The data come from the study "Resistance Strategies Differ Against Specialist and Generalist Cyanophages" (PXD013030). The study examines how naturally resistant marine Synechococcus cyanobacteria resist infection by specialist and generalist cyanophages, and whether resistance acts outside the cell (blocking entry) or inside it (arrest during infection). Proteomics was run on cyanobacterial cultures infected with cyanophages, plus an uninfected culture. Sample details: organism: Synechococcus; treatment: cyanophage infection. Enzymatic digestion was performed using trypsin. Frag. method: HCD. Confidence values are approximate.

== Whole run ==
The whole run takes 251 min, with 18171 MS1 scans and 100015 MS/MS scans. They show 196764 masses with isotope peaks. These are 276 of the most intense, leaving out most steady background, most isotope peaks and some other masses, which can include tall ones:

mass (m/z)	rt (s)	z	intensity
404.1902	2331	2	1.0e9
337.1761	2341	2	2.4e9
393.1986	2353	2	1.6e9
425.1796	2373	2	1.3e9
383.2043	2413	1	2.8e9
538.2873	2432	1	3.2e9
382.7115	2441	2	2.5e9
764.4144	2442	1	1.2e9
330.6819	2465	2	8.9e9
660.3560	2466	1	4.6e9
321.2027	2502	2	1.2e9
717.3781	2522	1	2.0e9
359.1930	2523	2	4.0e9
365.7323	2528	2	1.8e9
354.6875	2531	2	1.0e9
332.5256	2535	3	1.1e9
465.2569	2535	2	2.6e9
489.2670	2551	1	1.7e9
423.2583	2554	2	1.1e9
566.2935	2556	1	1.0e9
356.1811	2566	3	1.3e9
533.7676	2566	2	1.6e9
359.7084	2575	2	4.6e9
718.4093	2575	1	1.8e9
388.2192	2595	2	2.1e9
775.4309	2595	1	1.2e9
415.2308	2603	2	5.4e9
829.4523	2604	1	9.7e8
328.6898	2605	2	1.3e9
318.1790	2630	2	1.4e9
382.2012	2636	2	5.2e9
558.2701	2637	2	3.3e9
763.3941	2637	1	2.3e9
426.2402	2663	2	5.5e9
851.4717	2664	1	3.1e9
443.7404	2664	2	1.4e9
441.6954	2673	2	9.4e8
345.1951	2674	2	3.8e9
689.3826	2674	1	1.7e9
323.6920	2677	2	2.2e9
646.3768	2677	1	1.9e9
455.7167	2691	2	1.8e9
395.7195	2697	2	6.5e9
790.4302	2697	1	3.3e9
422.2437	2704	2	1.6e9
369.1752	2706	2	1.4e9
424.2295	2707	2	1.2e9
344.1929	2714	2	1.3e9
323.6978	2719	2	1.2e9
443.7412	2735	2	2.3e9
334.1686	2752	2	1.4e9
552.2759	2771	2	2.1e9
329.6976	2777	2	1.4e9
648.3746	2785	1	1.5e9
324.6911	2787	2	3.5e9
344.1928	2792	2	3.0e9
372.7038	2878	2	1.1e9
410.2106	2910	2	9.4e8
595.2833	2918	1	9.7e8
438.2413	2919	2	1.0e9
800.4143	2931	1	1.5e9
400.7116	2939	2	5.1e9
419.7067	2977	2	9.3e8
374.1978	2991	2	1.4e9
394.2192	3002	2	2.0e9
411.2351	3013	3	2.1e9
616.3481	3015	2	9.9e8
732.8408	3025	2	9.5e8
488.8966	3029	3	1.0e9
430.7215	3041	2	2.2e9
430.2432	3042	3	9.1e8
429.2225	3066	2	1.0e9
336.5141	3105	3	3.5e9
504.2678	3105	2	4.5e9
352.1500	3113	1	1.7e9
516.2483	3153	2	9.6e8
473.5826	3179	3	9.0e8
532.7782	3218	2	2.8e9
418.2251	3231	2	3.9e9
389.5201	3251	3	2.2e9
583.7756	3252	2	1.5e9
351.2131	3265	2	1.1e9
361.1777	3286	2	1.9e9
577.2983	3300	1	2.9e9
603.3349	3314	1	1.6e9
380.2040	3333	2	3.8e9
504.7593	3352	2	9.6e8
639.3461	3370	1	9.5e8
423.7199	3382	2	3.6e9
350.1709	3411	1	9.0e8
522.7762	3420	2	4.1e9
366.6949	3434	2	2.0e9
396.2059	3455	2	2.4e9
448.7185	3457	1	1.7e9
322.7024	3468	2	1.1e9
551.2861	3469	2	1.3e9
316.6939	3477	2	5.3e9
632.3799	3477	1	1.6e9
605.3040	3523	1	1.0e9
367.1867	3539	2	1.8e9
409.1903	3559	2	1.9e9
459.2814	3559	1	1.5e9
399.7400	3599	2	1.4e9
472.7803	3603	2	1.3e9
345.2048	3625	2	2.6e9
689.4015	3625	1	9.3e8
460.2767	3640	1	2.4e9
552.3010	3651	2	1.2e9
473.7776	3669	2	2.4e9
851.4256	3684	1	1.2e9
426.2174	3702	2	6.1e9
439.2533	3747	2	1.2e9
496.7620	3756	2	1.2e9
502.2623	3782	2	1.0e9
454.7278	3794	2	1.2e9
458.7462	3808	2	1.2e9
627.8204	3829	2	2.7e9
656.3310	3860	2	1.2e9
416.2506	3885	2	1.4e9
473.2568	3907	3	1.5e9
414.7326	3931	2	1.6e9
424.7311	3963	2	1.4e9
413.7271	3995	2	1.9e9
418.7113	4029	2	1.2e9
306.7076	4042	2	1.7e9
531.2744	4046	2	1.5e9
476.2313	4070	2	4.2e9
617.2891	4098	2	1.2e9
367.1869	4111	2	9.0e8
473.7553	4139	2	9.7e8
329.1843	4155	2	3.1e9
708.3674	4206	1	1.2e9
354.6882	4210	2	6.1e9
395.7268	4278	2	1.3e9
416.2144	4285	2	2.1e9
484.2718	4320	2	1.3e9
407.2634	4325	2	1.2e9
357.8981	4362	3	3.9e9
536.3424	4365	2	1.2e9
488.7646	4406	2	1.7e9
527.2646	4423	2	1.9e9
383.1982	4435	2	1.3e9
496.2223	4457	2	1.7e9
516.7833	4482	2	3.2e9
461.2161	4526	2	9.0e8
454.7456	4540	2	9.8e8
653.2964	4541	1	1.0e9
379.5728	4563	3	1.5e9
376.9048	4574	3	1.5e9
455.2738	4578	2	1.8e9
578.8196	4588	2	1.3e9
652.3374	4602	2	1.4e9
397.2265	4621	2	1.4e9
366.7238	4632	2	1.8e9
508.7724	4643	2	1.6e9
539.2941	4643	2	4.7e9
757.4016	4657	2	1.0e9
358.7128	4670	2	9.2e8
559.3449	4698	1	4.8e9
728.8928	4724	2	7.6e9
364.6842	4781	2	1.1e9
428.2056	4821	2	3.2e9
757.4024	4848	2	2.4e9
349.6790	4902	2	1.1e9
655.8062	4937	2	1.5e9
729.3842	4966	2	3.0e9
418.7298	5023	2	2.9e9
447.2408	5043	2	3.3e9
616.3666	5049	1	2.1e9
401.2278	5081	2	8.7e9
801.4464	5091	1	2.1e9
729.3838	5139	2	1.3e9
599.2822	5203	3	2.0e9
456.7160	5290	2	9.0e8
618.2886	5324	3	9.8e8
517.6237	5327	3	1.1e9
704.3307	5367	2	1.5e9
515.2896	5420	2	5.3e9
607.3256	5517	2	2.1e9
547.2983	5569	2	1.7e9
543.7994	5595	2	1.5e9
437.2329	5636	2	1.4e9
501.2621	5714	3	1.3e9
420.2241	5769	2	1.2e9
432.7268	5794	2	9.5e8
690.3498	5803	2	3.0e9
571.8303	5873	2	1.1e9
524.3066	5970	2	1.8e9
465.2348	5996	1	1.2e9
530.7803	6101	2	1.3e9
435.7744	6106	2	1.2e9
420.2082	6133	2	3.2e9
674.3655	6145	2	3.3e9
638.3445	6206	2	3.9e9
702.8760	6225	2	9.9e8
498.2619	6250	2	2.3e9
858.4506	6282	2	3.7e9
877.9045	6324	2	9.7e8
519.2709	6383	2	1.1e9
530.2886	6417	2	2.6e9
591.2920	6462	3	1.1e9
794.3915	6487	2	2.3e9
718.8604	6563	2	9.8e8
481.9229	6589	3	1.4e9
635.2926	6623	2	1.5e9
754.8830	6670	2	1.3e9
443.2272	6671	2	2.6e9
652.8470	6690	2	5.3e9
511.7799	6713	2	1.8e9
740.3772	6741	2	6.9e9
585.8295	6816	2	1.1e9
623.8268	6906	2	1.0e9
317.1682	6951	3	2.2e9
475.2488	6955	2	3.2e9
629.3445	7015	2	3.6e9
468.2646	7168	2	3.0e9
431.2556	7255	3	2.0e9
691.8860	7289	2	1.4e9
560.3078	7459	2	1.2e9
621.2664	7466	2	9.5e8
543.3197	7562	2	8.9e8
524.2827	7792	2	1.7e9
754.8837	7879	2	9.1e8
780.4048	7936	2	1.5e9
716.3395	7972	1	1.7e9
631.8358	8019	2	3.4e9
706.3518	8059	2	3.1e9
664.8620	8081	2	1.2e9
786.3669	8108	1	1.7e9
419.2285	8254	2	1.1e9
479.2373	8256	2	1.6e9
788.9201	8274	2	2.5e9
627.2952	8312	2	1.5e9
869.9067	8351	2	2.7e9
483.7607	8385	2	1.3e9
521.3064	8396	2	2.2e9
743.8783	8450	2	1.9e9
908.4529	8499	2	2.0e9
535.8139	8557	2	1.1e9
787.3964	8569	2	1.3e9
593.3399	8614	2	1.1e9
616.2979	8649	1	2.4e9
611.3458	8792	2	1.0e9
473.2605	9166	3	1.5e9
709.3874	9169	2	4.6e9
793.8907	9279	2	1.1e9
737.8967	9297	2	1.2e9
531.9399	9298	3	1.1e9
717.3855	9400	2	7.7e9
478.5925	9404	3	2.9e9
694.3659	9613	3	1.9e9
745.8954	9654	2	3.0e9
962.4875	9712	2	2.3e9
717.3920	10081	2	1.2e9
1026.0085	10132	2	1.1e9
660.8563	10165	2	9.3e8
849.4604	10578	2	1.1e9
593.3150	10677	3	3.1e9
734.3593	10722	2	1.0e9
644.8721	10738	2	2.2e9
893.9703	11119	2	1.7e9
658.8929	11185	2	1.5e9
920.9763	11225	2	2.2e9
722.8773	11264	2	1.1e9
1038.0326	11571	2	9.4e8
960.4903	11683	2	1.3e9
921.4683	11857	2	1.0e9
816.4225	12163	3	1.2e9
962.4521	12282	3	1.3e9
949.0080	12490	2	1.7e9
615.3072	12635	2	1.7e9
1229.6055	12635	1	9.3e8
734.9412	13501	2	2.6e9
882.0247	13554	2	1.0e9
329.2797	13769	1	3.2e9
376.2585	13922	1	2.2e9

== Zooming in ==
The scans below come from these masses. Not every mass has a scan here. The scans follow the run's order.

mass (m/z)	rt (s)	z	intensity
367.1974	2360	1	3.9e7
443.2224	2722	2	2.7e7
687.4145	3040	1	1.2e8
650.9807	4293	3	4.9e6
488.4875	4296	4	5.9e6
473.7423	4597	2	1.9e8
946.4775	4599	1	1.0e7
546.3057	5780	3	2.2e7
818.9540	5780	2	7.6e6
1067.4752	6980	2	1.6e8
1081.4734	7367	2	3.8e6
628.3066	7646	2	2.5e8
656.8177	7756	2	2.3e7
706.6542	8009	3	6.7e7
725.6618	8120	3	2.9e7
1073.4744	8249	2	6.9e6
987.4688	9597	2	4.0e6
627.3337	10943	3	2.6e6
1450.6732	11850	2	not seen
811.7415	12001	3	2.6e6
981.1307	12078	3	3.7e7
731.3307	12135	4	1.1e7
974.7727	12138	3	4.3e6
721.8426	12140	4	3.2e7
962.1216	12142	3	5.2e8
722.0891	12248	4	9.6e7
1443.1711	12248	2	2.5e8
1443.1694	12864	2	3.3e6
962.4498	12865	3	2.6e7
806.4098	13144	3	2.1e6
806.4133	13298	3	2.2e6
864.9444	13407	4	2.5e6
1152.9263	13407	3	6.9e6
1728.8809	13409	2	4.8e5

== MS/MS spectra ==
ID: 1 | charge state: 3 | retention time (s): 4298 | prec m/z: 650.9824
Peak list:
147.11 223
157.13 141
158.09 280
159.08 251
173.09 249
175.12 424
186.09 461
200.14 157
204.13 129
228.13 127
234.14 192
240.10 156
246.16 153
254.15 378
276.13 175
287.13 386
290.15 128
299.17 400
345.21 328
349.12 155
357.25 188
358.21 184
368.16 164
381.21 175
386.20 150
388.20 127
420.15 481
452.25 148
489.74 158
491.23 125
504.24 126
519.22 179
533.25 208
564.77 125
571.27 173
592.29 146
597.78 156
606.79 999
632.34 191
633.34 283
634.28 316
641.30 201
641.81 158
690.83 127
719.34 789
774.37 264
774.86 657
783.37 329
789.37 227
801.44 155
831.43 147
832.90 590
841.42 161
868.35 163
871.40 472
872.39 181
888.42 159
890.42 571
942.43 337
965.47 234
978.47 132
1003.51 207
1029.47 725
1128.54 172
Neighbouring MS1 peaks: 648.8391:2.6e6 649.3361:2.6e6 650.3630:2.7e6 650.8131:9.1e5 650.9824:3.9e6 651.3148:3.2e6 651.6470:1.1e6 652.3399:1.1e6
Top hit: SAQVQGLSSDHSLHEEAR
Estimated probability: 0.99
Assigned peaks: 158.09 = y1-NH3, 159.08 = b2, 175.12 = y1, 246.16 = y2, 287.13 = b3, 299.17 = internal-AQV, 358.21 = a4, 386.20 = b4, 489.74 = y8^2+, 504.24 = y4, 634.28 = y11^2+, 641.30 = y5, 690.83 = y12^2+, 719.34 = y13^2+, 774.37 = y14-H2O^2+, 774.86 = y14-NH3^2+, 783.37 = y14^2+, 832.90 = y15^2+, 841.42 = y7, 888.42 = y16-NH3^2+, 978.47 = y8
Another precursor seems to contribute: ATVSASM(+15.99)NAAFSK [z=2] - 147.11 = y1, 173.09 = b2, 234.14 = y2, 381.21 = y3, 452.25 = y4, 871.40 = y8, 942.43 = y9, 1029.47 = y10, 1128.54 = y11

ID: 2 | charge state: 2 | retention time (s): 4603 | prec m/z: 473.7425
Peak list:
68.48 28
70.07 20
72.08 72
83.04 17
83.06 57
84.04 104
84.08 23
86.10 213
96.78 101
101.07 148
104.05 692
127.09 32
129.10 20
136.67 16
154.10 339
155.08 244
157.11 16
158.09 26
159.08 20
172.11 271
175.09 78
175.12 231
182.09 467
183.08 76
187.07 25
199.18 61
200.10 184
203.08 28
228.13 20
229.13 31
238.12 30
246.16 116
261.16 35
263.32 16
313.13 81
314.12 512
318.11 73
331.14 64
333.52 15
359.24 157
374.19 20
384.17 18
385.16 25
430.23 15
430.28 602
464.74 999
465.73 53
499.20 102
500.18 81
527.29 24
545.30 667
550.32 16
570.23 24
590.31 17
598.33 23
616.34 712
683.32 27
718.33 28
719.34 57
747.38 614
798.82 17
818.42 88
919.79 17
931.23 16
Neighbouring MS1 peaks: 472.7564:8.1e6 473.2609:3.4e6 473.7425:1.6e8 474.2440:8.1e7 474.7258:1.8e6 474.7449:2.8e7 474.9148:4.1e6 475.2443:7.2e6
Top hit: QAMADALAR
Estimated probability: 0.99
Assigned peaks: 84.04 = Imm-Q-NH3, 86.10 = Imm-L/I, 101.07 = a1, 104.05 = Imm-M, 157.11 = y1-H2O, 158.09 = y1-NH3, 159.08 = internal-AD-CO, 172.11 = a2, 175.09 = internal-AM-CO, 175.12 = y1, 182.09 = b2-H2O, 183.08 = b2-NH3, 187.07 = internal-AD, 200.10 = b2, 203.08 = internal-AM, 229.13 = y2-NH3, 246.16 = y2, 313.13 = b3-H2O, 314.12 = b3-NH3, 318.11 = internal-MAD, 331.14 = b3, 359.24 = y3, 374.19 = y7^2+, 384.17 = b4-H2O, 385.16 = b4-NH3, 430.28 = y4, 464.74 = precursor-H2O^2+, 499.20 = b5-H2O, 500.18 = b5-NH3, 527.29 = y5-H2O, 545.30 = y5, 570.23 = b6-H2O, 598.33 = y6-H2O, 616.34 = y6, 683.32 = b7-H2O, 747.38 = y7, 818.42 = y8

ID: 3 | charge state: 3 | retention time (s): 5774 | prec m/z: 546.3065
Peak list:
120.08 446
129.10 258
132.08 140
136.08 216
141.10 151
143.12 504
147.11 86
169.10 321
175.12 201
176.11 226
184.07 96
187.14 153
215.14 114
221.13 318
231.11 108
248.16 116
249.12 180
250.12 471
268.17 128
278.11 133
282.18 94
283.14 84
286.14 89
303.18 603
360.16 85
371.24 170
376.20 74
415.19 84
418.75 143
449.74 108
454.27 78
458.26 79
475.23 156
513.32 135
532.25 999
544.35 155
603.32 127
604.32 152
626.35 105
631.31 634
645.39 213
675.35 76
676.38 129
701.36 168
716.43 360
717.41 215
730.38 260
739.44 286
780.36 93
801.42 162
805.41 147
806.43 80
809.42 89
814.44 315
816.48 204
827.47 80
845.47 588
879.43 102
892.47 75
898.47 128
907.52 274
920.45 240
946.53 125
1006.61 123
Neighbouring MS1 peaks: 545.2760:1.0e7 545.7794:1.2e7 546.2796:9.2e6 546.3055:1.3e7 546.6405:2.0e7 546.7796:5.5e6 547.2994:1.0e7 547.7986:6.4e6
Top hit: LSKEPLAPAVVGGDQR
Estimated probability: 0.99
Assigned peaks: 175.12 = y1, 268.17 = internal-PAV, 282.18 = internal-PLA, 303.18 = y2, 418.75 = b8^2+, 449.74 = y9^2+, 454.27 = b9^2+, 458.26 = b4, 475.23 = y4, 532.25 = y5, 631.31 = y6, 730.38 = y7, 739.44 = b7, 801.42 = y8, 898.47 = y9, 907.52 = b9, 1006.61 = b10
Another precursor seems to contribute: FTEATGIQVK [z=2] - 147.11 = y1, 249.12 = b2, 544.35 = y5, 645.39 = y6, 716.43 = y7, 845.47 = y8

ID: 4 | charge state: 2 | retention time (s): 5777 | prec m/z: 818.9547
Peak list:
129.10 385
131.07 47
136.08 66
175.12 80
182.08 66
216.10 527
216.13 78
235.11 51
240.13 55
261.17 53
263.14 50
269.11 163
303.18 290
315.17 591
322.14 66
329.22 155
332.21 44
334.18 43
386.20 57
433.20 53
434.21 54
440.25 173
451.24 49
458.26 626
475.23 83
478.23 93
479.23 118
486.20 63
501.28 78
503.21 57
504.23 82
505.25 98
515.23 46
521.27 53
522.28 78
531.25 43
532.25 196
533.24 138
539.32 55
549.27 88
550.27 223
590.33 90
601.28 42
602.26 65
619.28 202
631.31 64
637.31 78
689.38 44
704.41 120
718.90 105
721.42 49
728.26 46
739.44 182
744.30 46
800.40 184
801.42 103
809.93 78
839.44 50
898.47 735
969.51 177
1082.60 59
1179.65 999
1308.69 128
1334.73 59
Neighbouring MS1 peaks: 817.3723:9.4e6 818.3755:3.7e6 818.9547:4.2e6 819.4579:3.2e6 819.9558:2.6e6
The same neutral mass as scan 3, in a different charge state and at about the same time. The peaks in common include that scan's b7, y1, y2, y4, y5, y6, y8 and y9.
Top hit: LSKEPLAPAVVGGDQR
Estimated probability: 0.99
Assigned peaks: 175.12 = y1, 240.13 = internal-APA, 303.18 = y2, 329.22 = b3, 440.25 = b4-H2O, 458.26 = b4, 475.23 = y4, 532.25 = y5, 590.33 = y12^2+, 631.31 = y6, 718.90 = y14^2+, 721.42 = b7-H2O, 739.44 = b7, 801.42 = y8, 898.47 = y9, 969.51 = y10, 1082.60 = y11, 1179.65 = y12, 1308.69 = y13, 1334.73 = b14

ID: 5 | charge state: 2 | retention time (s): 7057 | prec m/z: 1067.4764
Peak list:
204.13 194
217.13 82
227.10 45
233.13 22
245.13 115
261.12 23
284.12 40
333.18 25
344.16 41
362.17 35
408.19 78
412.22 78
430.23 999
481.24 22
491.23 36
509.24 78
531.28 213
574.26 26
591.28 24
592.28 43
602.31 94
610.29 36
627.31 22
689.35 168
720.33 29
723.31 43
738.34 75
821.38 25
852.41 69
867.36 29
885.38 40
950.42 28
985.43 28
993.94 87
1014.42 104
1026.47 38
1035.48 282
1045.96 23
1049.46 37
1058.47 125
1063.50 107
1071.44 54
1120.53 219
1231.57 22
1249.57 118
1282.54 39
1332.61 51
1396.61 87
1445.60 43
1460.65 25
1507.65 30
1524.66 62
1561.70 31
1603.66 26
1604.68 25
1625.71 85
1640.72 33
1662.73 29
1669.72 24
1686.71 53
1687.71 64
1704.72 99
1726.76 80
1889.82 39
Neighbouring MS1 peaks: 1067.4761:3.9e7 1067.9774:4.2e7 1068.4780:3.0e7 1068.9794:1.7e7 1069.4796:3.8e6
Top hit: FPYTTQM(+15.99)EGPNYSATPEGK
Estimated probability: 0.99
Assigned peaks: 204.13 = y2, 217.13 = a2, 227.10 = internal-PE, 233.13 = internal-PY-CO, 245.13 = b2, 261.12 = internal-PY, 284.12 = internal-EGP, 333.18 = y3, 344.16 = internal-PYT-H2O, 362.17 = internal-PYT, 408.19 = b3, 412.22 = y4-H2O, 430.23 = y4, 481.24 = a4, 491.23 = b4-H2O, 509.24 = b4, 531.28 = y5, 591.28 = internal-PYTTQ, 592.28 = b5-H2O, 602.31 = y6, 610.29 = b5, 689.35 = y7, 720.33 = b6-H2O, 738.34 = b6, 821.38 = b7-CH4SO, 852.41 = y8, 885.38 = b7, 950.42 = b8-CH4SO, 985.43 = y18-NH3^2+, 993.94 = y18^2+, 1014.42 = b8, 1035.48 = precursor-CH4SO^2+, 1058.47 = precursor-H2O^2+, 1063.50 = y10, 1071.44 = b9, 1120.53 = y11, 1231.57 = y12-H2O, 1249.57 = y12, 1282.54 = b11, 1332.61 = y13-CH4SO, 1396.61 = y13, 1445.60 = b12, 1524.66 = y14, 1561.70 = y15-CH4SO, 1625.71 = y15, 1640.72 = b15-CH4SO, 1686.71 = b15-H2O, 1687.71 = b15-NH3, 1704.72 = b15, 1726.76 = y16, 1889.82 = y17

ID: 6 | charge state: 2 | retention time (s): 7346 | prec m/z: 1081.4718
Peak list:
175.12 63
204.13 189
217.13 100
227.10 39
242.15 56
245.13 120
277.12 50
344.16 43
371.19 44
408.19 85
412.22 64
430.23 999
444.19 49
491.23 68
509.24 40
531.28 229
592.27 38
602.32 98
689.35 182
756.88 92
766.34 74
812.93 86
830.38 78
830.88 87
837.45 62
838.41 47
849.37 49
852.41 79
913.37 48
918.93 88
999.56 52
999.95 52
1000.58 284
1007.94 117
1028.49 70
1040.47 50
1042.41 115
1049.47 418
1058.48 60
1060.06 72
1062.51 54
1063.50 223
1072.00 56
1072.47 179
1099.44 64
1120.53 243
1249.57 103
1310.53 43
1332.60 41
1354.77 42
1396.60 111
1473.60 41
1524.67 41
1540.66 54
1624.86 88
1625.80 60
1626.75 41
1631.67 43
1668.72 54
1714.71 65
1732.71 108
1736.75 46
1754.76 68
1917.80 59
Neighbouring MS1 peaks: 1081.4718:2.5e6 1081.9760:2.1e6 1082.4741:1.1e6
Compared with scan 5, the neutral mass is about 27.99 Da heavier. Recurring here: scan 5's y6, y7, y8, y10, y11, y12, y13 and y14. Moved by the same mass: that scan's b6 to 766.34, b7 to 913.37, b8 to 1042.41, b9 to 1099.44, b11 to 1310.53.
Top hit: FPYTT(+27.99)QM(+15.99)EGPNYSATPEGK
Estimated probability: 0.90
Assigned peaks: 204.13 = y2, 217.13 = a2, 227.10 = internal-PE, 245.13 = b2, 408.19 = b3, 412.22 = y4-H2O, 430.23 = y4, 491.23 = b4-H2O, 509.24 = b4, 531.28 = y5, 602.32 = y6, 689.35 = y7, 766.34 = b6, 852.41 = y8, 913.37 = b7, 1007.94 = y18^2+, 1042.41 = b8, 1049.47 = precursor-CH4SO^2+, 1063.50 = y10, 1072.47 = precursor-H2O^2+, 1099.44 = b9, 1120.53 = y11, 1249.57 = y12, 1310.53 = b11, 1332.60 = y13-CH4SO, 1396.60 = y13, 1473.60 = b12, 1524.67 = y14, 1631.67 = b14, 1668.72 = b15-CH4SO, 1714.71 = b15-H2O, 1732.71 = b15, 1736.75 = y16-H2O, 1754.76 = y16, 1917.80 = y17

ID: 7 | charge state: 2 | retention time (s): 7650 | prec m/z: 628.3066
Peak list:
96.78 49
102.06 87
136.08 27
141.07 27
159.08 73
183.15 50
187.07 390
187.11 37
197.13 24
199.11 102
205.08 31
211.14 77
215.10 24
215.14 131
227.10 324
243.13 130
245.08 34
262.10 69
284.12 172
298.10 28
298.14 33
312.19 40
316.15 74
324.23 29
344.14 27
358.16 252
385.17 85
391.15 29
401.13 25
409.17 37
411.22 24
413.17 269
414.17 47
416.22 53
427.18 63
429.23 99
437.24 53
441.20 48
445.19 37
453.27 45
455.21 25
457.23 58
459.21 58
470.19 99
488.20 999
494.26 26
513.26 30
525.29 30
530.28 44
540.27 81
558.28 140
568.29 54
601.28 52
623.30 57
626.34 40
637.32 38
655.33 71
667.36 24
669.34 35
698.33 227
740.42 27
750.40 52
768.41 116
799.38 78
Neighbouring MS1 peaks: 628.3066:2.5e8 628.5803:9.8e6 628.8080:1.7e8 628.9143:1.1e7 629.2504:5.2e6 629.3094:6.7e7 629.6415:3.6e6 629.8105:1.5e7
Top hit: LEDVTPLPEGEG
Estimated probability: 0.99
Assigned peaks: 102.06 = Imm-E, 183.15 = internal-PL-CO, 187.07 = y2-H2O, 187.11 = internal-DV-CO, 199.11 = internal-TP, 205.08 = y2, 211.14 = internal-PL, 215.10 = internal-DV, 215.14 = a2, 227.10 = internal-PE, 243.13 = b2, 245.08 = internal-ED, 262.10 = y3, 284.12 = internal-PEG, 298.14 = internal-DVT-H2O, 312.19 = internal-TPL, 316.15 = internal-DVT, 344.14 = internal-EDV, 358.16 = b3, 391.15 = y4, 413.17 = internal-PEGE, 429.23 = a4, 437.24 = internal-PLPE, 445.19 = internal-EDVT, 457.23 = b4, 470.19 = y5-H2O, 488.20 = y5, 494.26 = internal-PLPEG, 530.28 = a5, 540.27 = b5-H2O, 558.28 = b5, 601.28 = y6, 623.30 = internal-PLPEGE, 637.32 = b6-H2O, 655.33 = b6, 698.33 = y7, 740.42 = a7, 750.40 = b7-H2O, 768.41 = b7, 799.38 = y8

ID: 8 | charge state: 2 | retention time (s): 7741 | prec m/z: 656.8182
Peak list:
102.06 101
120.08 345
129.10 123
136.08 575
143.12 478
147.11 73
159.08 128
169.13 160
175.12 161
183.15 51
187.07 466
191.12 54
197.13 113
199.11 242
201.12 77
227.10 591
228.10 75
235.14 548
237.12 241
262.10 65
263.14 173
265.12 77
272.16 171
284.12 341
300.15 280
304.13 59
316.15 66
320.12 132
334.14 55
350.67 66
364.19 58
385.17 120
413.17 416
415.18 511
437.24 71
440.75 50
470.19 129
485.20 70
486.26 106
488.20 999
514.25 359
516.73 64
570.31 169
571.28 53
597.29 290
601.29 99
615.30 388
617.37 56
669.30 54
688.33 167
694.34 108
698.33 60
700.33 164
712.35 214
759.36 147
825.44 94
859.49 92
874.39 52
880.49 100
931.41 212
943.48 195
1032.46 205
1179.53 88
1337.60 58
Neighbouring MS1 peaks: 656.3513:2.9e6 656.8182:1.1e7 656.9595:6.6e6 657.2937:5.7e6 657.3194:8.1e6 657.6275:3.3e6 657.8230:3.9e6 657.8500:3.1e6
Relative to scan 7, this peptide measures about 57.02 Da heavier. Recurring here: that scan's y3, y5 and y7. Moved by the same mass: that scan's b2 to 300.15, b3 to 415.18, b4 to 514.25, b5 to 615.30, b6 to 712.35.
Top hit: (+57.02)-LEDVTPLPEGEG
Estimated probability: 0.75
Not ruled out: something unlisted - 0.25
Assigned peaks: 102.06 = Imm-E, 143.12 = a1, 187.07 = y2-H2O, 262.10 = y3, 272.16 = a2, 284.12 = internal-PEG, 300.15 = b2, 316.15 = internal-DVT, 413.17 = internal-PEGE, 415.18 = b3, 437.24 = internal-PLPE, 470.19 = y5-H2O, 486.26 = a4, 488.20 = y5, 514.25 = b4, 597.29 = b5-H2O, 615.30 = b5, 694.34 = b6-H2O, 698.33 = y7, 712.35 = b6, 825.44 = b7

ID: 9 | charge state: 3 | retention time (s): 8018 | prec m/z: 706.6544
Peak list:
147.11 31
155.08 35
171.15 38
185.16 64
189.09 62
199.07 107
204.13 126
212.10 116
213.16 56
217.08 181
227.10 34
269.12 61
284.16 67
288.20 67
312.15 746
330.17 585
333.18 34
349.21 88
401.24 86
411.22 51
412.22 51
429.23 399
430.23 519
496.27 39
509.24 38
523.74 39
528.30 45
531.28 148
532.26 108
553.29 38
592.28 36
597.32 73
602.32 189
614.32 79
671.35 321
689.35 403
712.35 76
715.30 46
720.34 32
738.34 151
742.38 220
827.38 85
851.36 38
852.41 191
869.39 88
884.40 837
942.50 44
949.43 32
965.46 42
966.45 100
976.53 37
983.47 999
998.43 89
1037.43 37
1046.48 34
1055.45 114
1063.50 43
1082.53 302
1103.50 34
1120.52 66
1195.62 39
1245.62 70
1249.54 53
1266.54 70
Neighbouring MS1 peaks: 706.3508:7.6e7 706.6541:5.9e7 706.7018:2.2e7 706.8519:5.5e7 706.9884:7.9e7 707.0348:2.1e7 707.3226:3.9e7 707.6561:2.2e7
Relative to scan 5, this peptide measures about 16.00 Da lighter. The peaks in common include scan 5's y3, y4, y5, y6, y7, y8, y10 and y11. Shifted by that mass: that scan's b7 to 869.39, b8 to 998.43, b9 to 1055.45, b11 to 1266.54.
Top hit: FPYTTQMEGPNYSATPEGK
Estimated probability: 0.99
Assigned peaks: 147.11 = y1, 204.13 = y2, 269.12 = internal-GPN, 333.18 = y3, 412.22 = y4-H2O, 430.23 = y4, 509.24 = b4, 523.74 = y10-NH3^2+, 531.28 = y5, 532.26 = y10^2+, 592.28 = b5-H2O, 602.32 = y6, 689.35 = y7, 720.34 = b6-H2O, 738.34 = b6, 852.41 = y8, 869.39 = b7, 949.43 = y9-NH3, 966.45 = y9, 998.43 = b8, 1037.43 = b9-H2O, 1046.48 = y10-NH3, 1055.45 = b9, 1063.50 = y10, 1103.50 = y11-NH3, 1120.52 = y11, 1266.54 = b11
Another precursor seems to contribute: DTLVVGDDTFTTK [z=2] - 217.08 = b2, 330.17 = b3, 349.21 = y3, 429.23 = b4, 496.27 = y4, 528.30 = b5, 597.32 = y5, 712.35 = y6, 827.38 = y7, 884.40 = y8, 983.47 = y9, 1082.53 = y10, 1195.62 = y11

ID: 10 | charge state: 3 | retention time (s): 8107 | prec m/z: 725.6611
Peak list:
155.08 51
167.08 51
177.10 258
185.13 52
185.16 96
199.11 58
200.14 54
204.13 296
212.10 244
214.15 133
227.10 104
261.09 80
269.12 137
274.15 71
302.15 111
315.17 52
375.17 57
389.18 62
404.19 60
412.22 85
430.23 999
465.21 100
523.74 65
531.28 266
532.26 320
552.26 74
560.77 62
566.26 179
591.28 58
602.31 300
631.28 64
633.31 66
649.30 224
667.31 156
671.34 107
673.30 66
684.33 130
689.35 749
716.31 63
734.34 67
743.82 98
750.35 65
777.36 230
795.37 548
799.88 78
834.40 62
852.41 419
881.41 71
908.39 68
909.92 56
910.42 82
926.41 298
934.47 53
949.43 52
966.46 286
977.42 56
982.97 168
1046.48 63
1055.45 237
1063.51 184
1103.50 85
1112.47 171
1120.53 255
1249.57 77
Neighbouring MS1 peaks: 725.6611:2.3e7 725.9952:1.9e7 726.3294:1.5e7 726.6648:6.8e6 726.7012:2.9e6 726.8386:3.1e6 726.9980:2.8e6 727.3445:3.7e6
Compared with scan 9, the neutral mass is about 57.02 Da heavier. The peaks in common include scan 9's y5, y6, y7, y8, y9, y10, y10^2+ and y11. Shifted by that mass: scan 9's b4 to 566.26, b6 to 795.37, b7 to 926.41, b8 to 1055.45, b9 to 1112.47.
Top hit: (+57.02)-FPYTTQMEGPNYSATPEGK
Estimated probability: 0.70
Not ruled out: something unlisted - 0.30
Assigned peaks: 155.08 = internal-GP, 177.10 = a1, 199.11 = internal-TP, 204.13 = y2, 212.10 = internal-PN, 227.10 = internal-PE, 261.09 = internal-ME, 269.12 = internal-GPN, 274.15 = a2, 302.15 = b2, 315.17 = y3-H2O, 375.17 = internal-PNY, 412.22 = y4-H2O, 430.23 = y4, 465.21 = b3, 523.74 = y10-NH3^2+, 531.28 = y5, 532.26 = y10^2+, 552.26 = y11-NH3^2+, 560.77 = y11^2+, 566.26 = b4, 591.28 = internal-PYTTQ, 602.31 = y6, 649.30 = b5-H2O, 667.31 = b5, 671.34 = y7-H2O, 689.35 = y7, 777.36 = b6-H2O, 795.37 = b6, 834.40 = y8-H2O, 852.41 = y8, 926.41 = b7, 949.43 = y9-NH3, 966.46 = y9, 1046.48 = y10-NH3, 1055.45 = b8, 1063.51 = y10, 1103.50 = y11-NH3, 1112.47 = b9, 1120.53 = y11, 1249.57 = y12

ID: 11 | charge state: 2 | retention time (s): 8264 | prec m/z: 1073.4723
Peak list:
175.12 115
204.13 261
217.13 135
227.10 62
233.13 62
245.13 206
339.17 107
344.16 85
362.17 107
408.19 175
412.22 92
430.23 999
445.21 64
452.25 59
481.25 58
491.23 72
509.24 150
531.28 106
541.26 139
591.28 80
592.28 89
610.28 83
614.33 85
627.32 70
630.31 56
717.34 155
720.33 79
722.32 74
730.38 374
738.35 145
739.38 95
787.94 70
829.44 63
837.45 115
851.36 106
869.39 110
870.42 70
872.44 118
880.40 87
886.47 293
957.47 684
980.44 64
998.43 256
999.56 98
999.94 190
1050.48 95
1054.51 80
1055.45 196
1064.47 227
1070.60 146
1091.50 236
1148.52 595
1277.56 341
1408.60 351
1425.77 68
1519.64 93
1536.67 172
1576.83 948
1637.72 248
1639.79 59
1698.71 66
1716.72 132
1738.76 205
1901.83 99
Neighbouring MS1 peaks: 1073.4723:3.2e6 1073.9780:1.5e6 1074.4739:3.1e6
Top hit: FPYTTQMEGPNYSAT(+27.99)PEGK
Estimated probability: 0.45
Not ruled out: FPYTTQMEGPNYS(+27.99)ATPEGK - 0.30; something unlisted - 0.25
The fragments leave the site open.
Assigned peaks, assuming the first: 204.13 = y2, 217.13 = a2, 227.10 = internal-T(+27.99)P, 245.13 = b2, 344.16 = internal-PYT-H2O, 362.17 = internal-PYT, 408.19 = b3, 412.22 = y4-H2O, 430.23 = y4, 481.25 = a4, 491.23 = b4-H2O, 509.24 = b4, 541.26 = y5-H2O, 591.28 = internal-PYTTQ, 592.28 = b5-H2O, 610.28 = b5, 630.31 = y6, 717.34 = y7, 720.33 = b6-H2O, 722.32 = internal-PYTTQM, 738.35 = b6, 869.39 = b7, 880.40 = y8, 998.43 = b8, 999.94 = y18^2+, 1055.45 = b9, 1064.47 = precursor-H2O^2+, 1091.50 = y10, 1148.52 = y11, 1277.56 = y12, 1408.60 = y13, 1519.64 = y14-NH3, 1536.67 = y14, 1637.72 = y15, 1698.71 = b15-H2O, 1716.72 = b15, 1738.76 = y16, 1901.83 = y17

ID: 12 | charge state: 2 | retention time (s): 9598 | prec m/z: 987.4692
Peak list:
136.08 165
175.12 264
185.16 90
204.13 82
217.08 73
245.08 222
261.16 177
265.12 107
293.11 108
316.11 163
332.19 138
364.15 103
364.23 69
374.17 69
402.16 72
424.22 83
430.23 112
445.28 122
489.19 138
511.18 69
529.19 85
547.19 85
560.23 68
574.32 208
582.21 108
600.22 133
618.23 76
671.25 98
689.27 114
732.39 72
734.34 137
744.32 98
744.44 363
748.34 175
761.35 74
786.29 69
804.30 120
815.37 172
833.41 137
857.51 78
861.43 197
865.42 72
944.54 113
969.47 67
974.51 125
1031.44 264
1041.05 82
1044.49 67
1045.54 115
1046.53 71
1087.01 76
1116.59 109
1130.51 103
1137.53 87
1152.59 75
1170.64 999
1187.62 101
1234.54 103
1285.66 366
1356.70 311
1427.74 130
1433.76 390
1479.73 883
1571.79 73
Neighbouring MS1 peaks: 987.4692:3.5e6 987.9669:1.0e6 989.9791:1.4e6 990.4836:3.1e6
Top hit: none found

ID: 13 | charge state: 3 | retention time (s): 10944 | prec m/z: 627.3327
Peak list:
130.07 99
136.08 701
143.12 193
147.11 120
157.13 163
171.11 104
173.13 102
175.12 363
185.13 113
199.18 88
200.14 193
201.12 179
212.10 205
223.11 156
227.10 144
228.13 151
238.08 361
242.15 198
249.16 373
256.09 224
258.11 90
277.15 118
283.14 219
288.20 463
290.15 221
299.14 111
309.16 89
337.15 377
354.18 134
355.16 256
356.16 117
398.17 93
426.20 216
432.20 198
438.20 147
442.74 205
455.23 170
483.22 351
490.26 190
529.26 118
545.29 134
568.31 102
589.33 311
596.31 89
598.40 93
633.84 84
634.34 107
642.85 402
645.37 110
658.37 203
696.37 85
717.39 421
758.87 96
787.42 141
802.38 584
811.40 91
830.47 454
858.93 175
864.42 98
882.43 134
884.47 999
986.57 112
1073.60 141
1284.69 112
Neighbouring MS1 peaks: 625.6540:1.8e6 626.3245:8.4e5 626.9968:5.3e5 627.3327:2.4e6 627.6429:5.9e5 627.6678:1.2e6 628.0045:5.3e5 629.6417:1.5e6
Top hit: EQTGLPANALPELLPC(+57.02)R picked at isotope +1
Estimated probability: 0.99
Assigned peaks: 175.12 = y1, 258.11 = b2, 283.14 = internal-PAN, 354.18 = internal-PANA, 398.17 = b4-H2O, 432.20 = y3, 442.74 = y7^2+, 529.26 = b5, 545.29 = y4, 658.37 = y5, 787.42 = y6, 811.40 = b8, 864.42 = b9-H2O, 882.43 = b9, 884.47 = y7

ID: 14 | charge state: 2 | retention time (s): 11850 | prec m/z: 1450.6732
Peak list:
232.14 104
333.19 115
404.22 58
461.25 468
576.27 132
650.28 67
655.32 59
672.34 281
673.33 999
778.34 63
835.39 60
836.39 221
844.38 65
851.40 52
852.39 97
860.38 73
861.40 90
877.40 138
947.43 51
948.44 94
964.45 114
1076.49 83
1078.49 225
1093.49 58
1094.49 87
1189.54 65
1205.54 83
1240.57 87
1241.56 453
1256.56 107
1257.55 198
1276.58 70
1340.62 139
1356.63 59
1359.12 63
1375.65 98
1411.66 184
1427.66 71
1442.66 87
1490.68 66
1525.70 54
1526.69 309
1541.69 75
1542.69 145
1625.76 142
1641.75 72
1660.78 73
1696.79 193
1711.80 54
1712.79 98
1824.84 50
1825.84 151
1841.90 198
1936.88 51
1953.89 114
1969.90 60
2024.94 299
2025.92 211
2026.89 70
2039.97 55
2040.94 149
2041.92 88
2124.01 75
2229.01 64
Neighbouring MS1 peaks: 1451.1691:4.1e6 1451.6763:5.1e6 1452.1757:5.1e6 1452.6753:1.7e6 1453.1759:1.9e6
Top hit: unidentified

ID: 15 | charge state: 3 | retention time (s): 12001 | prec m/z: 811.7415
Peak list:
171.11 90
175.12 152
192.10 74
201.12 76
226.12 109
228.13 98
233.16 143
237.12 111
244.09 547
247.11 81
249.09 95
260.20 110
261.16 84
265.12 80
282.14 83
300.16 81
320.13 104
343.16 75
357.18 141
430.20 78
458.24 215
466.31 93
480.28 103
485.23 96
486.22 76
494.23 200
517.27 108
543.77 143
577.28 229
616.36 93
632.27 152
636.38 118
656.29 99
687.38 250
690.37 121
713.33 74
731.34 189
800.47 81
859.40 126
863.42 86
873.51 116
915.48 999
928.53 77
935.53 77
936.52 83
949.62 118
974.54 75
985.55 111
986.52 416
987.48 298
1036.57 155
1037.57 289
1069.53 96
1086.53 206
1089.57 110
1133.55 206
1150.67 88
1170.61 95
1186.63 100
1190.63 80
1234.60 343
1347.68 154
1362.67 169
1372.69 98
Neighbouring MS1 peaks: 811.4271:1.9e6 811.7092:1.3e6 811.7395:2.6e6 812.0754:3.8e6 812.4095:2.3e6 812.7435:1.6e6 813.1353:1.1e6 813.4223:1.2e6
Top hit: DQIQM(+15.99)VQQVLTM(+15.99)APQISDDLK
Estimated probability: 0.99
Assigned peaks: 201.12 = internal-IS, 226.12 = internal-PQ, 228.13 = internal-VQ, 244.09 = b2, 249.09 = internal-TM(+15.99), 260.20 = y2, 320.13 = internal-TM(+15.99)A, 357.18 = b3, 458.24 = y8^2+, 485.23 = b4, 577.28 = y5, 632.27 = b5, 656.29 = internal-PQISDD, 690.37 = y6, 713.33 = b6-H2O, 731.34 = b6, 859.40 = b7, 915.48 = y8, 986.52 = y9, 1086.53 = b9, 1133.55 = y10, 1170.61 = y11-CH4SO, 1234.60 = y11, 1347.68 = y12

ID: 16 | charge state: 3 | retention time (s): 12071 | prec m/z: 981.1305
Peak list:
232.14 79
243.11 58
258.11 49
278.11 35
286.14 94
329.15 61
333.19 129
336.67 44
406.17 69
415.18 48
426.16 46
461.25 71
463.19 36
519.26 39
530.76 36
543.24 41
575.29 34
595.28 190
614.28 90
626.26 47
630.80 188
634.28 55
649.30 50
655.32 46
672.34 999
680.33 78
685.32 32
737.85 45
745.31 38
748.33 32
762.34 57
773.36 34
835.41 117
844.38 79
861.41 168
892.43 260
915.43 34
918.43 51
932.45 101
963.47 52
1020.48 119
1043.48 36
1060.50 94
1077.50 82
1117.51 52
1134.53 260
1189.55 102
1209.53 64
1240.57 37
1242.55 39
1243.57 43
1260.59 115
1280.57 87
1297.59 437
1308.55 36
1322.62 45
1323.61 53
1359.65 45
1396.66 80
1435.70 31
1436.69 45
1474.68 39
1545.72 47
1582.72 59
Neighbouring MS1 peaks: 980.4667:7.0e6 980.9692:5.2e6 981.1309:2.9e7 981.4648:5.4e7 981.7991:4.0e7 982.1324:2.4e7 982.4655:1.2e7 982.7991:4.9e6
Top hit: no reliable match

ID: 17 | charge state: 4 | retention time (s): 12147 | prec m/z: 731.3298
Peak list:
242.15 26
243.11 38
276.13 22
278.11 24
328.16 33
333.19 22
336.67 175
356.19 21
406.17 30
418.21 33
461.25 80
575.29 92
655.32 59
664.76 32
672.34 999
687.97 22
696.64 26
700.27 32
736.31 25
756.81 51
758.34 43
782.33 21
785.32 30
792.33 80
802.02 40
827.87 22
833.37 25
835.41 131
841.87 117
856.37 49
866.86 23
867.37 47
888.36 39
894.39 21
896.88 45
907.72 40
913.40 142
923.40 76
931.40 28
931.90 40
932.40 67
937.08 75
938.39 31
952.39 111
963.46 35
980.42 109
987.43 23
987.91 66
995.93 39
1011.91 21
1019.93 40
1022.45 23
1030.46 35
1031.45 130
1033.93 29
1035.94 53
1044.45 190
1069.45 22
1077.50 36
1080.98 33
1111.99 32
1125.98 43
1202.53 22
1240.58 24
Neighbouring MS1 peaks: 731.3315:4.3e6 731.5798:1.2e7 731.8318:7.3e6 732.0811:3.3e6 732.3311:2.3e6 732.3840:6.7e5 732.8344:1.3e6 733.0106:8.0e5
Top hit: LAGNYDQVAQEAVDAVYNQYPNGATGR plus a calcium ion in place of two protons (+37.947 Da), site not determined
Estimated probability: 0.90
Assigned peaks: 242.15 = b3, 243.11 = internal-NQ, 278.11 = internal-NY, 328.16 = y7-NH3^2+, 333.19 = y3, 336.67 = y7^2+, 356.19 = b4, 406.17 = internal-YNQ, 418.21 = y8^2+, 461.25 = y5, 575.29 = y6, 655.32 = y7-NH3, 672.34 = y7, 782.33 = y14^2+, 835.41 = y8, 867.37 = y16^2+, 931.90 = y17^2+, 932.40 = y17^2+ isotope, 963.46 = y9, 987.43 = y18-NH3^2+, 995.93 = y18^2+, 1022.45 = y19-H2O^2+, 1031.45 = y19^2+, 1077.50 = y10, 1080.98 = y20^2+, 1202.53 = y22^2+, 1240.58 = y11

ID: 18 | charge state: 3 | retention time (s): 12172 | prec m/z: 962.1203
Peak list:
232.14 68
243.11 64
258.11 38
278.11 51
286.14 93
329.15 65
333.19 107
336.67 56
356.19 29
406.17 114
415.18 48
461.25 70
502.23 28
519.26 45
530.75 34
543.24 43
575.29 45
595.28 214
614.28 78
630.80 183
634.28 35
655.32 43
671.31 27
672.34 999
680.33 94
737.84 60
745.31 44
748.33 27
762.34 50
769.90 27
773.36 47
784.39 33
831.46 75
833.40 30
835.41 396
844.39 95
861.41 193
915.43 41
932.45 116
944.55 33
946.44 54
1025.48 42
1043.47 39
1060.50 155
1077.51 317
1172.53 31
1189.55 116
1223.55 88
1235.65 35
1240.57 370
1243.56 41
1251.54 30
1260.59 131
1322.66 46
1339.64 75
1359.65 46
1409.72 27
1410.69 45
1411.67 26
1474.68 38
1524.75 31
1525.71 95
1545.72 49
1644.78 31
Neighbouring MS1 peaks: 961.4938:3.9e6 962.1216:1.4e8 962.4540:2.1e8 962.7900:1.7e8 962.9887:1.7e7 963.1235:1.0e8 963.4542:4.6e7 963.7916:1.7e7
Against scan 17, the neutral mass is about 37.95 Da lighter. The peaks in common include that scan's y3, y5, y6, y7, y7^2+, y8, y10 and y11.
Top hit: LAGNYDQVAQEAVDAVYNQYPNGATGR
Estimated probability: 0.99
Assigned peaks: 232.14 = y2, 243.11 = internal-NQ, 258.11 = internal-QE, 278.11 = internal-NY, 286.14 = internal-AVD, 329.15 = internal-AQE, 333.19 = y3, 336.67 = y7^2+, 356.19 = b4, 406.17 = internal-YNQ, 415.18 = internal-EAVD, 461.25 = y5, 502.23 = b5-NH3, 519.26 = b5, 575.29 = y6, 634.28 = b6, 655.32 = y7-NH3, 672.34 = y7, 745.31 = b7-NH3, 762.34 = b7, 835.41 = y8, 844.39 = b8-NH3, 861.41 = b8, 915.43 = b9-NH3, 932.45 = b9, 946.44 = y9-NH3, 1043.47 = b10-NH3, 1060.50 = b10, 1077.51 = y10, 1172.53 = b11-NH3, 1189.55 = b11, 1223.55 = y11-NH3, 1240.57 = y11, 1243.56 = b12-NH3, 1260.59 = b12, 1339.64 = y12, 1359.65 = b13, 1474.68 = b14, 1525.71 = y14, 1545.72 = b15, 1644.78 = b16

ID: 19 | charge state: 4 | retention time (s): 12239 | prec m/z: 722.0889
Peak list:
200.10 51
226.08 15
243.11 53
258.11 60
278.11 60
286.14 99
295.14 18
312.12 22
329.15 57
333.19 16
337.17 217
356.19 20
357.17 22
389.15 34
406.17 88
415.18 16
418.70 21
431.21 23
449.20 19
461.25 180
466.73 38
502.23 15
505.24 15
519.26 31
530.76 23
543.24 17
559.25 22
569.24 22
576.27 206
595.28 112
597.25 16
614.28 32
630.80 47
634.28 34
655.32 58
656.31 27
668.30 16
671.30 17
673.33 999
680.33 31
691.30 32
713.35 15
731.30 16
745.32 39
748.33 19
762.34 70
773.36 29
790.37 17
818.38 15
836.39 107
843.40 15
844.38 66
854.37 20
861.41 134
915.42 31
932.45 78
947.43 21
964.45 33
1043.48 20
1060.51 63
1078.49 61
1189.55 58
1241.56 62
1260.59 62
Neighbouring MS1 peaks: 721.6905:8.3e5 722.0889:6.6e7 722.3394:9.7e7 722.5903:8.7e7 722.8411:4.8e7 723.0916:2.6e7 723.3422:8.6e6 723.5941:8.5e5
Relative to scan 18, this peptide measures about 0.99 Da heavier. The peaks in common include that scan's b7, b8, b9, b10, b11, b12, y3 and y5. Moved by the same mass, divided by the ion's charge: that scan's y6 to 576.27, y7 to 673.33, y7^2+ to 337.17, y8 to 836.39, y10 to 1078.49.
Top hit: LAGNYDQVAQEAVDAVYNQYPN(+0.98)GATGR
Estimated probability: 0.99
Assigned peaks: 200.10 = internal-AQ, 243.11 = internal-NQ, 258.11 = internal-QE, 278.11 = internal-NY, 286.14 = internal-AVD, 329.15 = internal-AQE, 333.19 = y3, 337.17 = y7^2+, 356.19 = b4, 357.17 = internal-AVDA, 406.17 = internal-YNQ, 415.18 = internal-EAVD, 418.70 = y8^2+, 449.20 = internal-DAVY, 461.25 = y5, 502.23 = b5-NH3, 505.24 = internal-VYNQ, 519.26 = b5, 559.25 = y6-NH3, 569.24 = internal-YNQY, 576.27 = y6, 634.28 = b6, 655.32 = y7-H2O, 673.33 = y7, 745.32 = b7-NH3, 762.34 = b7, 818.38 = y8-H2O, 836.39 = y8, 843.40 = b8-H2O, 844.38 = b8-NH3, 861.41 = b8, 915.42 = b9-NH3, 932.45 = b9, 947.43 = y9-NH3, 964.45 = y9, 1043.48 = b10-NH3, 1060.51 = b10, 1078.49 = y10, 1189.55 = b11, 1241.56 = y11, 1260.59 = b12

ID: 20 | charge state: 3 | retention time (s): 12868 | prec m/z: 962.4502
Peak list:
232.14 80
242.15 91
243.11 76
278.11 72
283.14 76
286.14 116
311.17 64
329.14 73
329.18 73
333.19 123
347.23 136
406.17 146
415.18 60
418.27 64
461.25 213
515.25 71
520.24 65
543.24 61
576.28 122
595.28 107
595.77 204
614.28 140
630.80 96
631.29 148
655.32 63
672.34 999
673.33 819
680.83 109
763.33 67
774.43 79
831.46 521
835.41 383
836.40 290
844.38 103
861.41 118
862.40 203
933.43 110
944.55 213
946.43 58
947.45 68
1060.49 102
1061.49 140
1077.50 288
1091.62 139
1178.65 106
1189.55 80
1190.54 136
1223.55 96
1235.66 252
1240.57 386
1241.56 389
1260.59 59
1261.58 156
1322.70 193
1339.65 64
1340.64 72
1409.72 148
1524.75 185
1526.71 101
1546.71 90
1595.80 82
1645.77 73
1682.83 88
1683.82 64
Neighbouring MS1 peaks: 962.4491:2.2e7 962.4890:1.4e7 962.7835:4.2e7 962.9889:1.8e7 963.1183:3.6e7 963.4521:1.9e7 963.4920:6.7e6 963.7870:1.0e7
Against scan 18, the neutral mass is about 0.99 Da heavier. The peaks in common include scan 18's y2, y3, y5, y7, y8, y10, y11 and y12. Shifted by that mass: that scan's b5 to 520.24, b7 to 763.33, b8 to 862.40, b9 to 933.43, b10 to 1061.49.
Top hit: LAGN(+0.98)YDQVAQEAVDAVYNQYPNGATGR
Estimated probability: 0.90
Assigned peaks: 232.14 = y2, 242.15 = b3, 243.11 = internal-NQ, 278.11 = internal-YN, 286.14 = internal-AVD, 329.14 = internal-AQE, 333.19 = y3, 406.17 = internal-YNQ, 415.18 = internal-EAVD, 461.25 = y5, 520.24 = b5, 655.32 = y7-NH3, 672.34 = y7, 763.33 = b7, 835.41 = y8, 844.38 = b8-H2O, 862.40 = b8, 933.43 = b9, 946.43 = y9-NH3, 1061.49 = b10, 1077.50 = y10, 1190.54 = b11, 1223.55 = y11-NH3, 1240.57 = y11, 1261.58 = b12, 1339.65 = y12, 1340.64 = y12 isotope, 1546.71 = b15, 1645.77 = b16

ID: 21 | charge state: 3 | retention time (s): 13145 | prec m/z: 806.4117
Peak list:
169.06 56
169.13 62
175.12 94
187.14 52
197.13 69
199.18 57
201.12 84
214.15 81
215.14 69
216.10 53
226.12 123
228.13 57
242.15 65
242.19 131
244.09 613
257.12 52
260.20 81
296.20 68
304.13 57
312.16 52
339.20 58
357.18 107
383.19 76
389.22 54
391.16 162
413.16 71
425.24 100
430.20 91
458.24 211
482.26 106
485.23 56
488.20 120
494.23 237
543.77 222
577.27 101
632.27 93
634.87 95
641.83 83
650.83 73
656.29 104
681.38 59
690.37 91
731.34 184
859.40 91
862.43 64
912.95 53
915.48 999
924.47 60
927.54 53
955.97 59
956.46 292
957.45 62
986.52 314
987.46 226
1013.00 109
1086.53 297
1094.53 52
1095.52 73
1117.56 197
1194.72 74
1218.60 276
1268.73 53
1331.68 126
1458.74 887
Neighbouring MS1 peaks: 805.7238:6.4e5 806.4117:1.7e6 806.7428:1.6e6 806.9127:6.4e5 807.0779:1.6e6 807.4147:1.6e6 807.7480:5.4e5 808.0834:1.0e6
Against scan 15, this peptide measures about 15.99 Da lighter. The peaks in common include that scan's b6, b7, b9, y2, y6, y8, y8^2+ and y9. Shifted by that mass: that scan's y10 to 1117.56, y11 to 1218.60, y12 to 1331.68.
Top hit: DQIQM(+15.99)VQQVLTMAPQISDDLK
Estimated probability: 0.90
Assigned peaks: 187.14 = internal-LT-CO, 197.13 = internal-LT-H2O, 201.12 = internal-IS, 214.15 = internal-QI-CO, 215.14 = internal-LT, 216.10 = a2, 226.12 = internal-PQ, 228.13 = internal-VQ, 242.15 = internal-QI, 242.19 = y2-H2O, 244.09 = b2, 257.12 = internal-QQ, 260.20 = y2, 304.13 = internal-TMA, 339.20 = internal-PQI, 357.18 = b3, 458.24 = y8^2+, 485.23 = b4, 632.27 = b5, 656.29 = internal-PQISDD, 690.37 = y6, 731.34 = b6, 859.40 = b7, 915.48 = y8, 986.52 = y9, 987.46 = b8, 1086.53 = b9, 1117.56 = y10, 1218.60 = y11, 1331.68 = y12

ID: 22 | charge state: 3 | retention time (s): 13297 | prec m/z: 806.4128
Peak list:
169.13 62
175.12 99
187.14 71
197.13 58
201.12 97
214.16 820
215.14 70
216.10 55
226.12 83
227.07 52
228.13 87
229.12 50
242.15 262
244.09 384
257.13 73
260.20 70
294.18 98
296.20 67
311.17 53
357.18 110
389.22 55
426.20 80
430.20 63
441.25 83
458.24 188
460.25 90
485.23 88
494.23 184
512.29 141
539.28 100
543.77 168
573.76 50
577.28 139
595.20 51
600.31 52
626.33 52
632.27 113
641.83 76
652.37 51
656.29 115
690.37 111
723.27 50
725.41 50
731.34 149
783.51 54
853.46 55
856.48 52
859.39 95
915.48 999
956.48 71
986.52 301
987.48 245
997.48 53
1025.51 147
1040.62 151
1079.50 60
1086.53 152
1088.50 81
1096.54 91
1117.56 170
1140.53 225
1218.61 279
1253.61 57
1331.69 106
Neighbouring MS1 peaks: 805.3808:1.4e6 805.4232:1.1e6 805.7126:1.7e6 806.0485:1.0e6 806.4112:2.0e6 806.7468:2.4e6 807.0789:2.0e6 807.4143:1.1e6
The same precursor as scan 21, but 3 min later. Recurring here: scan 21's y2, y6, y8, y8^2+, y9, y10, y11 and y12.
Top hit: DQIQM(+15.99)VQQVLTMAPQISDDLK
Estimated probability: 0.90
Assigned peaks: 187.14 = internal-LT-CO, 197.13 = internal-LT-H2O, 201.12 = internal-IS, 214.16 = internal-QI-CO, 215.14 = internal-LT, 216.10 = a2, 226.12 = internal-PQ, 227.07 = b2-NH3, 228.13 = internal-VQ, 229.12 = internal-DL, 242.15 = internal-QI, 244.09 = b2, 257.13 = internal-QQ, 260.20 = y2, 357.18 = b3, 458.24 = y8^2+, 485.23 = b4, 577.28 = y5, 632.27 = b5, 656.29 = internal-PQISDD, 690.37 = y6, 731.34 = b6, 859.39 = b7, 915.48 = y8, 986.52 = y9, 1086.53 = b9, 1117.56 = y10, 1218.61 = y11, 1331.69 = y12

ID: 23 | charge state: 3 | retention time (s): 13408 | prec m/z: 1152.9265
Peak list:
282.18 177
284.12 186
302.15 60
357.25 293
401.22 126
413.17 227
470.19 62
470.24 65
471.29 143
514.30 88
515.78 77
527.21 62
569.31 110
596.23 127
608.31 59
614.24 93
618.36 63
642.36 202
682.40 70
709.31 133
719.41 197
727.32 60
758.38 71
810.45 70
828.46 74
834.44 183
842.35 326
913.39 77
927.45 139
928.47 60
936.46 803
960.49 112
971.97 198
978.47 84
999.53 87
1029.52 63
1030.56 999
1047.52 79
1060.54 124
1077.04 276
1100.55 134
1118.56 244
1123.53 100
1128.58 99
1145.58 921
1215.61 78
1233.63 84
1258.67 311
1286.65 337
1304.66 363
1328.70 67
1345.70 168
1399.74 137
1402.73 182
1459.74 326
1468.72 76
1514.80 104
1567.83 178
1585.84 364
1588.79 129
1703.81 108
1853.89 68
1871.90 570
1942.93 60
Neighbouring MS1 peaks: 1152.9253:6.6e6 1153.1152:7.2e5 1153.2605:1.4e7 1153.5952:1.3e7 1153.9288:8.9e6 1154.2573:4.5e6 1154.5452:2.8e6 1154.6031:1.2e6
Top hit: SVPGFVLQGGGFSAPLAPADEGGSIDPVDTFNPIK
Estimated probability: 0.90
Assigned peaks: 282.18 = internal-APL, 284.12 = internal-PAD, 302.15 = internal-PGF, 357.25 = y3, 401.22 = internal-VPGF, 413.17 = internal-PADE, 470.19 = internal-PADEG, 470.24 = b5-H2O, 471.29 = y4, 514.30 = internal-PGFVL, 515.78 = y9^2+, 527.21 = internal-PADEGG, 569.31 = b6-H2O, 618.36 = y5, 642.36 = internal-PGFVLQ, 682.40 = b7-H2O, 719.41 = y6, 810.45 = b8-H2O, 828.46 = b8, 834.44 = y7, 927.45 = y18-H2O^2+, 936.46 = y18^2+, 971.97 = y19^2+, 999.53 = b11, 1030.56 = y9, 1077.04 = y21^2+, 1128.58 = b12-H2O, 1145.58 = y10, 1215.61 = b13-H2O, 1233.63 = b13, 1258.67 = y11, 1304.66 = b14, 1345.70 = y12, 1402.73 = y13, 1459.74 = y14, 1514.80 = b16, 1567.83 = b17-H2O, 1585.84 = b17, 1588.79 = y15, 1703.81 = y16, 1853.89 = y18-H2O, 1871.90 = y18, 1942.93 = y19

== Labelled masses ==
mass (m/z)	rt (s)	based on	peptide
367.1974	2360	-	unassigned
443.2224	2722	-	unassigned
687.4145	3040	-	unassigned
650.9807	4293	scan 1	SAQVQGLSSDHSLHEEAR
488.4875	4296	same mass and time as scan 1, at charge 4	SAQVQGLSSDHSLHEEAR
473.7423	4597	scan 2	QAMADALAR
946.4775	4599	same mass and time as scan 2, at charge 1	QAMADALAR
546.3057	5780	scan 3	LSKEPLAPAVVGGDQR
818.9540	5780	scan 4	LSKEPLAPAVVGGDQR
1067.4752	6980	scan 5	FPYTTQM(+15.99)EGPNYSATPEGK
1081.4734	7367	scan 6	FPYTT(+27.99)QM(+15.99)EGPNYSATPEGK
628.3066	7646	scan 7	LEDVTPLPEGEG
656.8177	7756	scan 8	(+57.02)-LEDVTPLPEGEG (uncertain)
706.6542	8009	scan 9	FPYTTQMEGPNYSATPEGK
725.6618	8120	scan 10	(+57.02)-FPYTTQMEGPNYSATPEGK (uncertain)
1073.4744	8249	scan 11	FPYTTQMEGPNYSAT(+27.99)PEGK (only a guess)
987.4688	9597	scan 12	unassigned
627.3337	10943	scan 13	EQTGLPANALPELLPC(+57.02)R picked at isotope +1
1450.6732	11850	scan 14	unassigned
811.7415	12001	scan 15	DQIQM(+15.99)VQQVLTM(+15.99)APQISDDLK
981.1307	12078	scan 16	unassigned
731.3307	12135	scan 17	LAGNYDQVAQEAVDAVYNQYPNGATGR with a calcium ion in place of two protons (+37.947 Da); the site is not settled
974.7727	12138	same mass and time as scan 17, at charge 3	LAGNYDQVAQEAVDAVYNQYPNGATGR plus a calcium ion in place of two protons (+37.947 Da), site not determined
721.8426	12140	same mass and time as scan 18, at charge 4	LAGNYDQVAQEAVDAVYNQYPNGATGR
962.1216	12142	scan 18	LAGNYDQVAQEAVDAVYNQYPNGATGR
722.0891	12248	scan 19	LAGNYDQVAQEAVDAVYNQYPN(+0.98)GATGR
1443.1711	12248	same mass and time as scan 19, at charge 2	LAGNYDQVAQEAVDAVYNQYPN(+0.98)GATGR
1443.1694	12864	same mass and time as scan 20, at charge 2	LAGN(+0.98)YDQVAQEAVDAVYNQYPNGATGR
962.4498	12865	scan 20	LAGN(+0.98)YDQVAQEAVDAVYNQYPNGATGR
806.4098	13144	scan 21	DQIQM(+15.99)VQQVLTMAPQISDDLK
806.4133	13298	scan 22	DQIQM(+15.99)VQQVLTMAPQISDDLK
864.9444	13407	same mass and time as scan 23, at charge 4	SVPGFVLQGGGFSAPLAPADEGGSIDPVDTFNPIK
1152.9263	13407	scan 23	SVPGFVLQGGGFSAPLAPADEGGSIDPVDTFNPIK
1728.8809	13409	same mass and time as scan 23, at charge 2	SVPGFVLQGGGFSAPLAPADEGGSIDPVDTFNPIK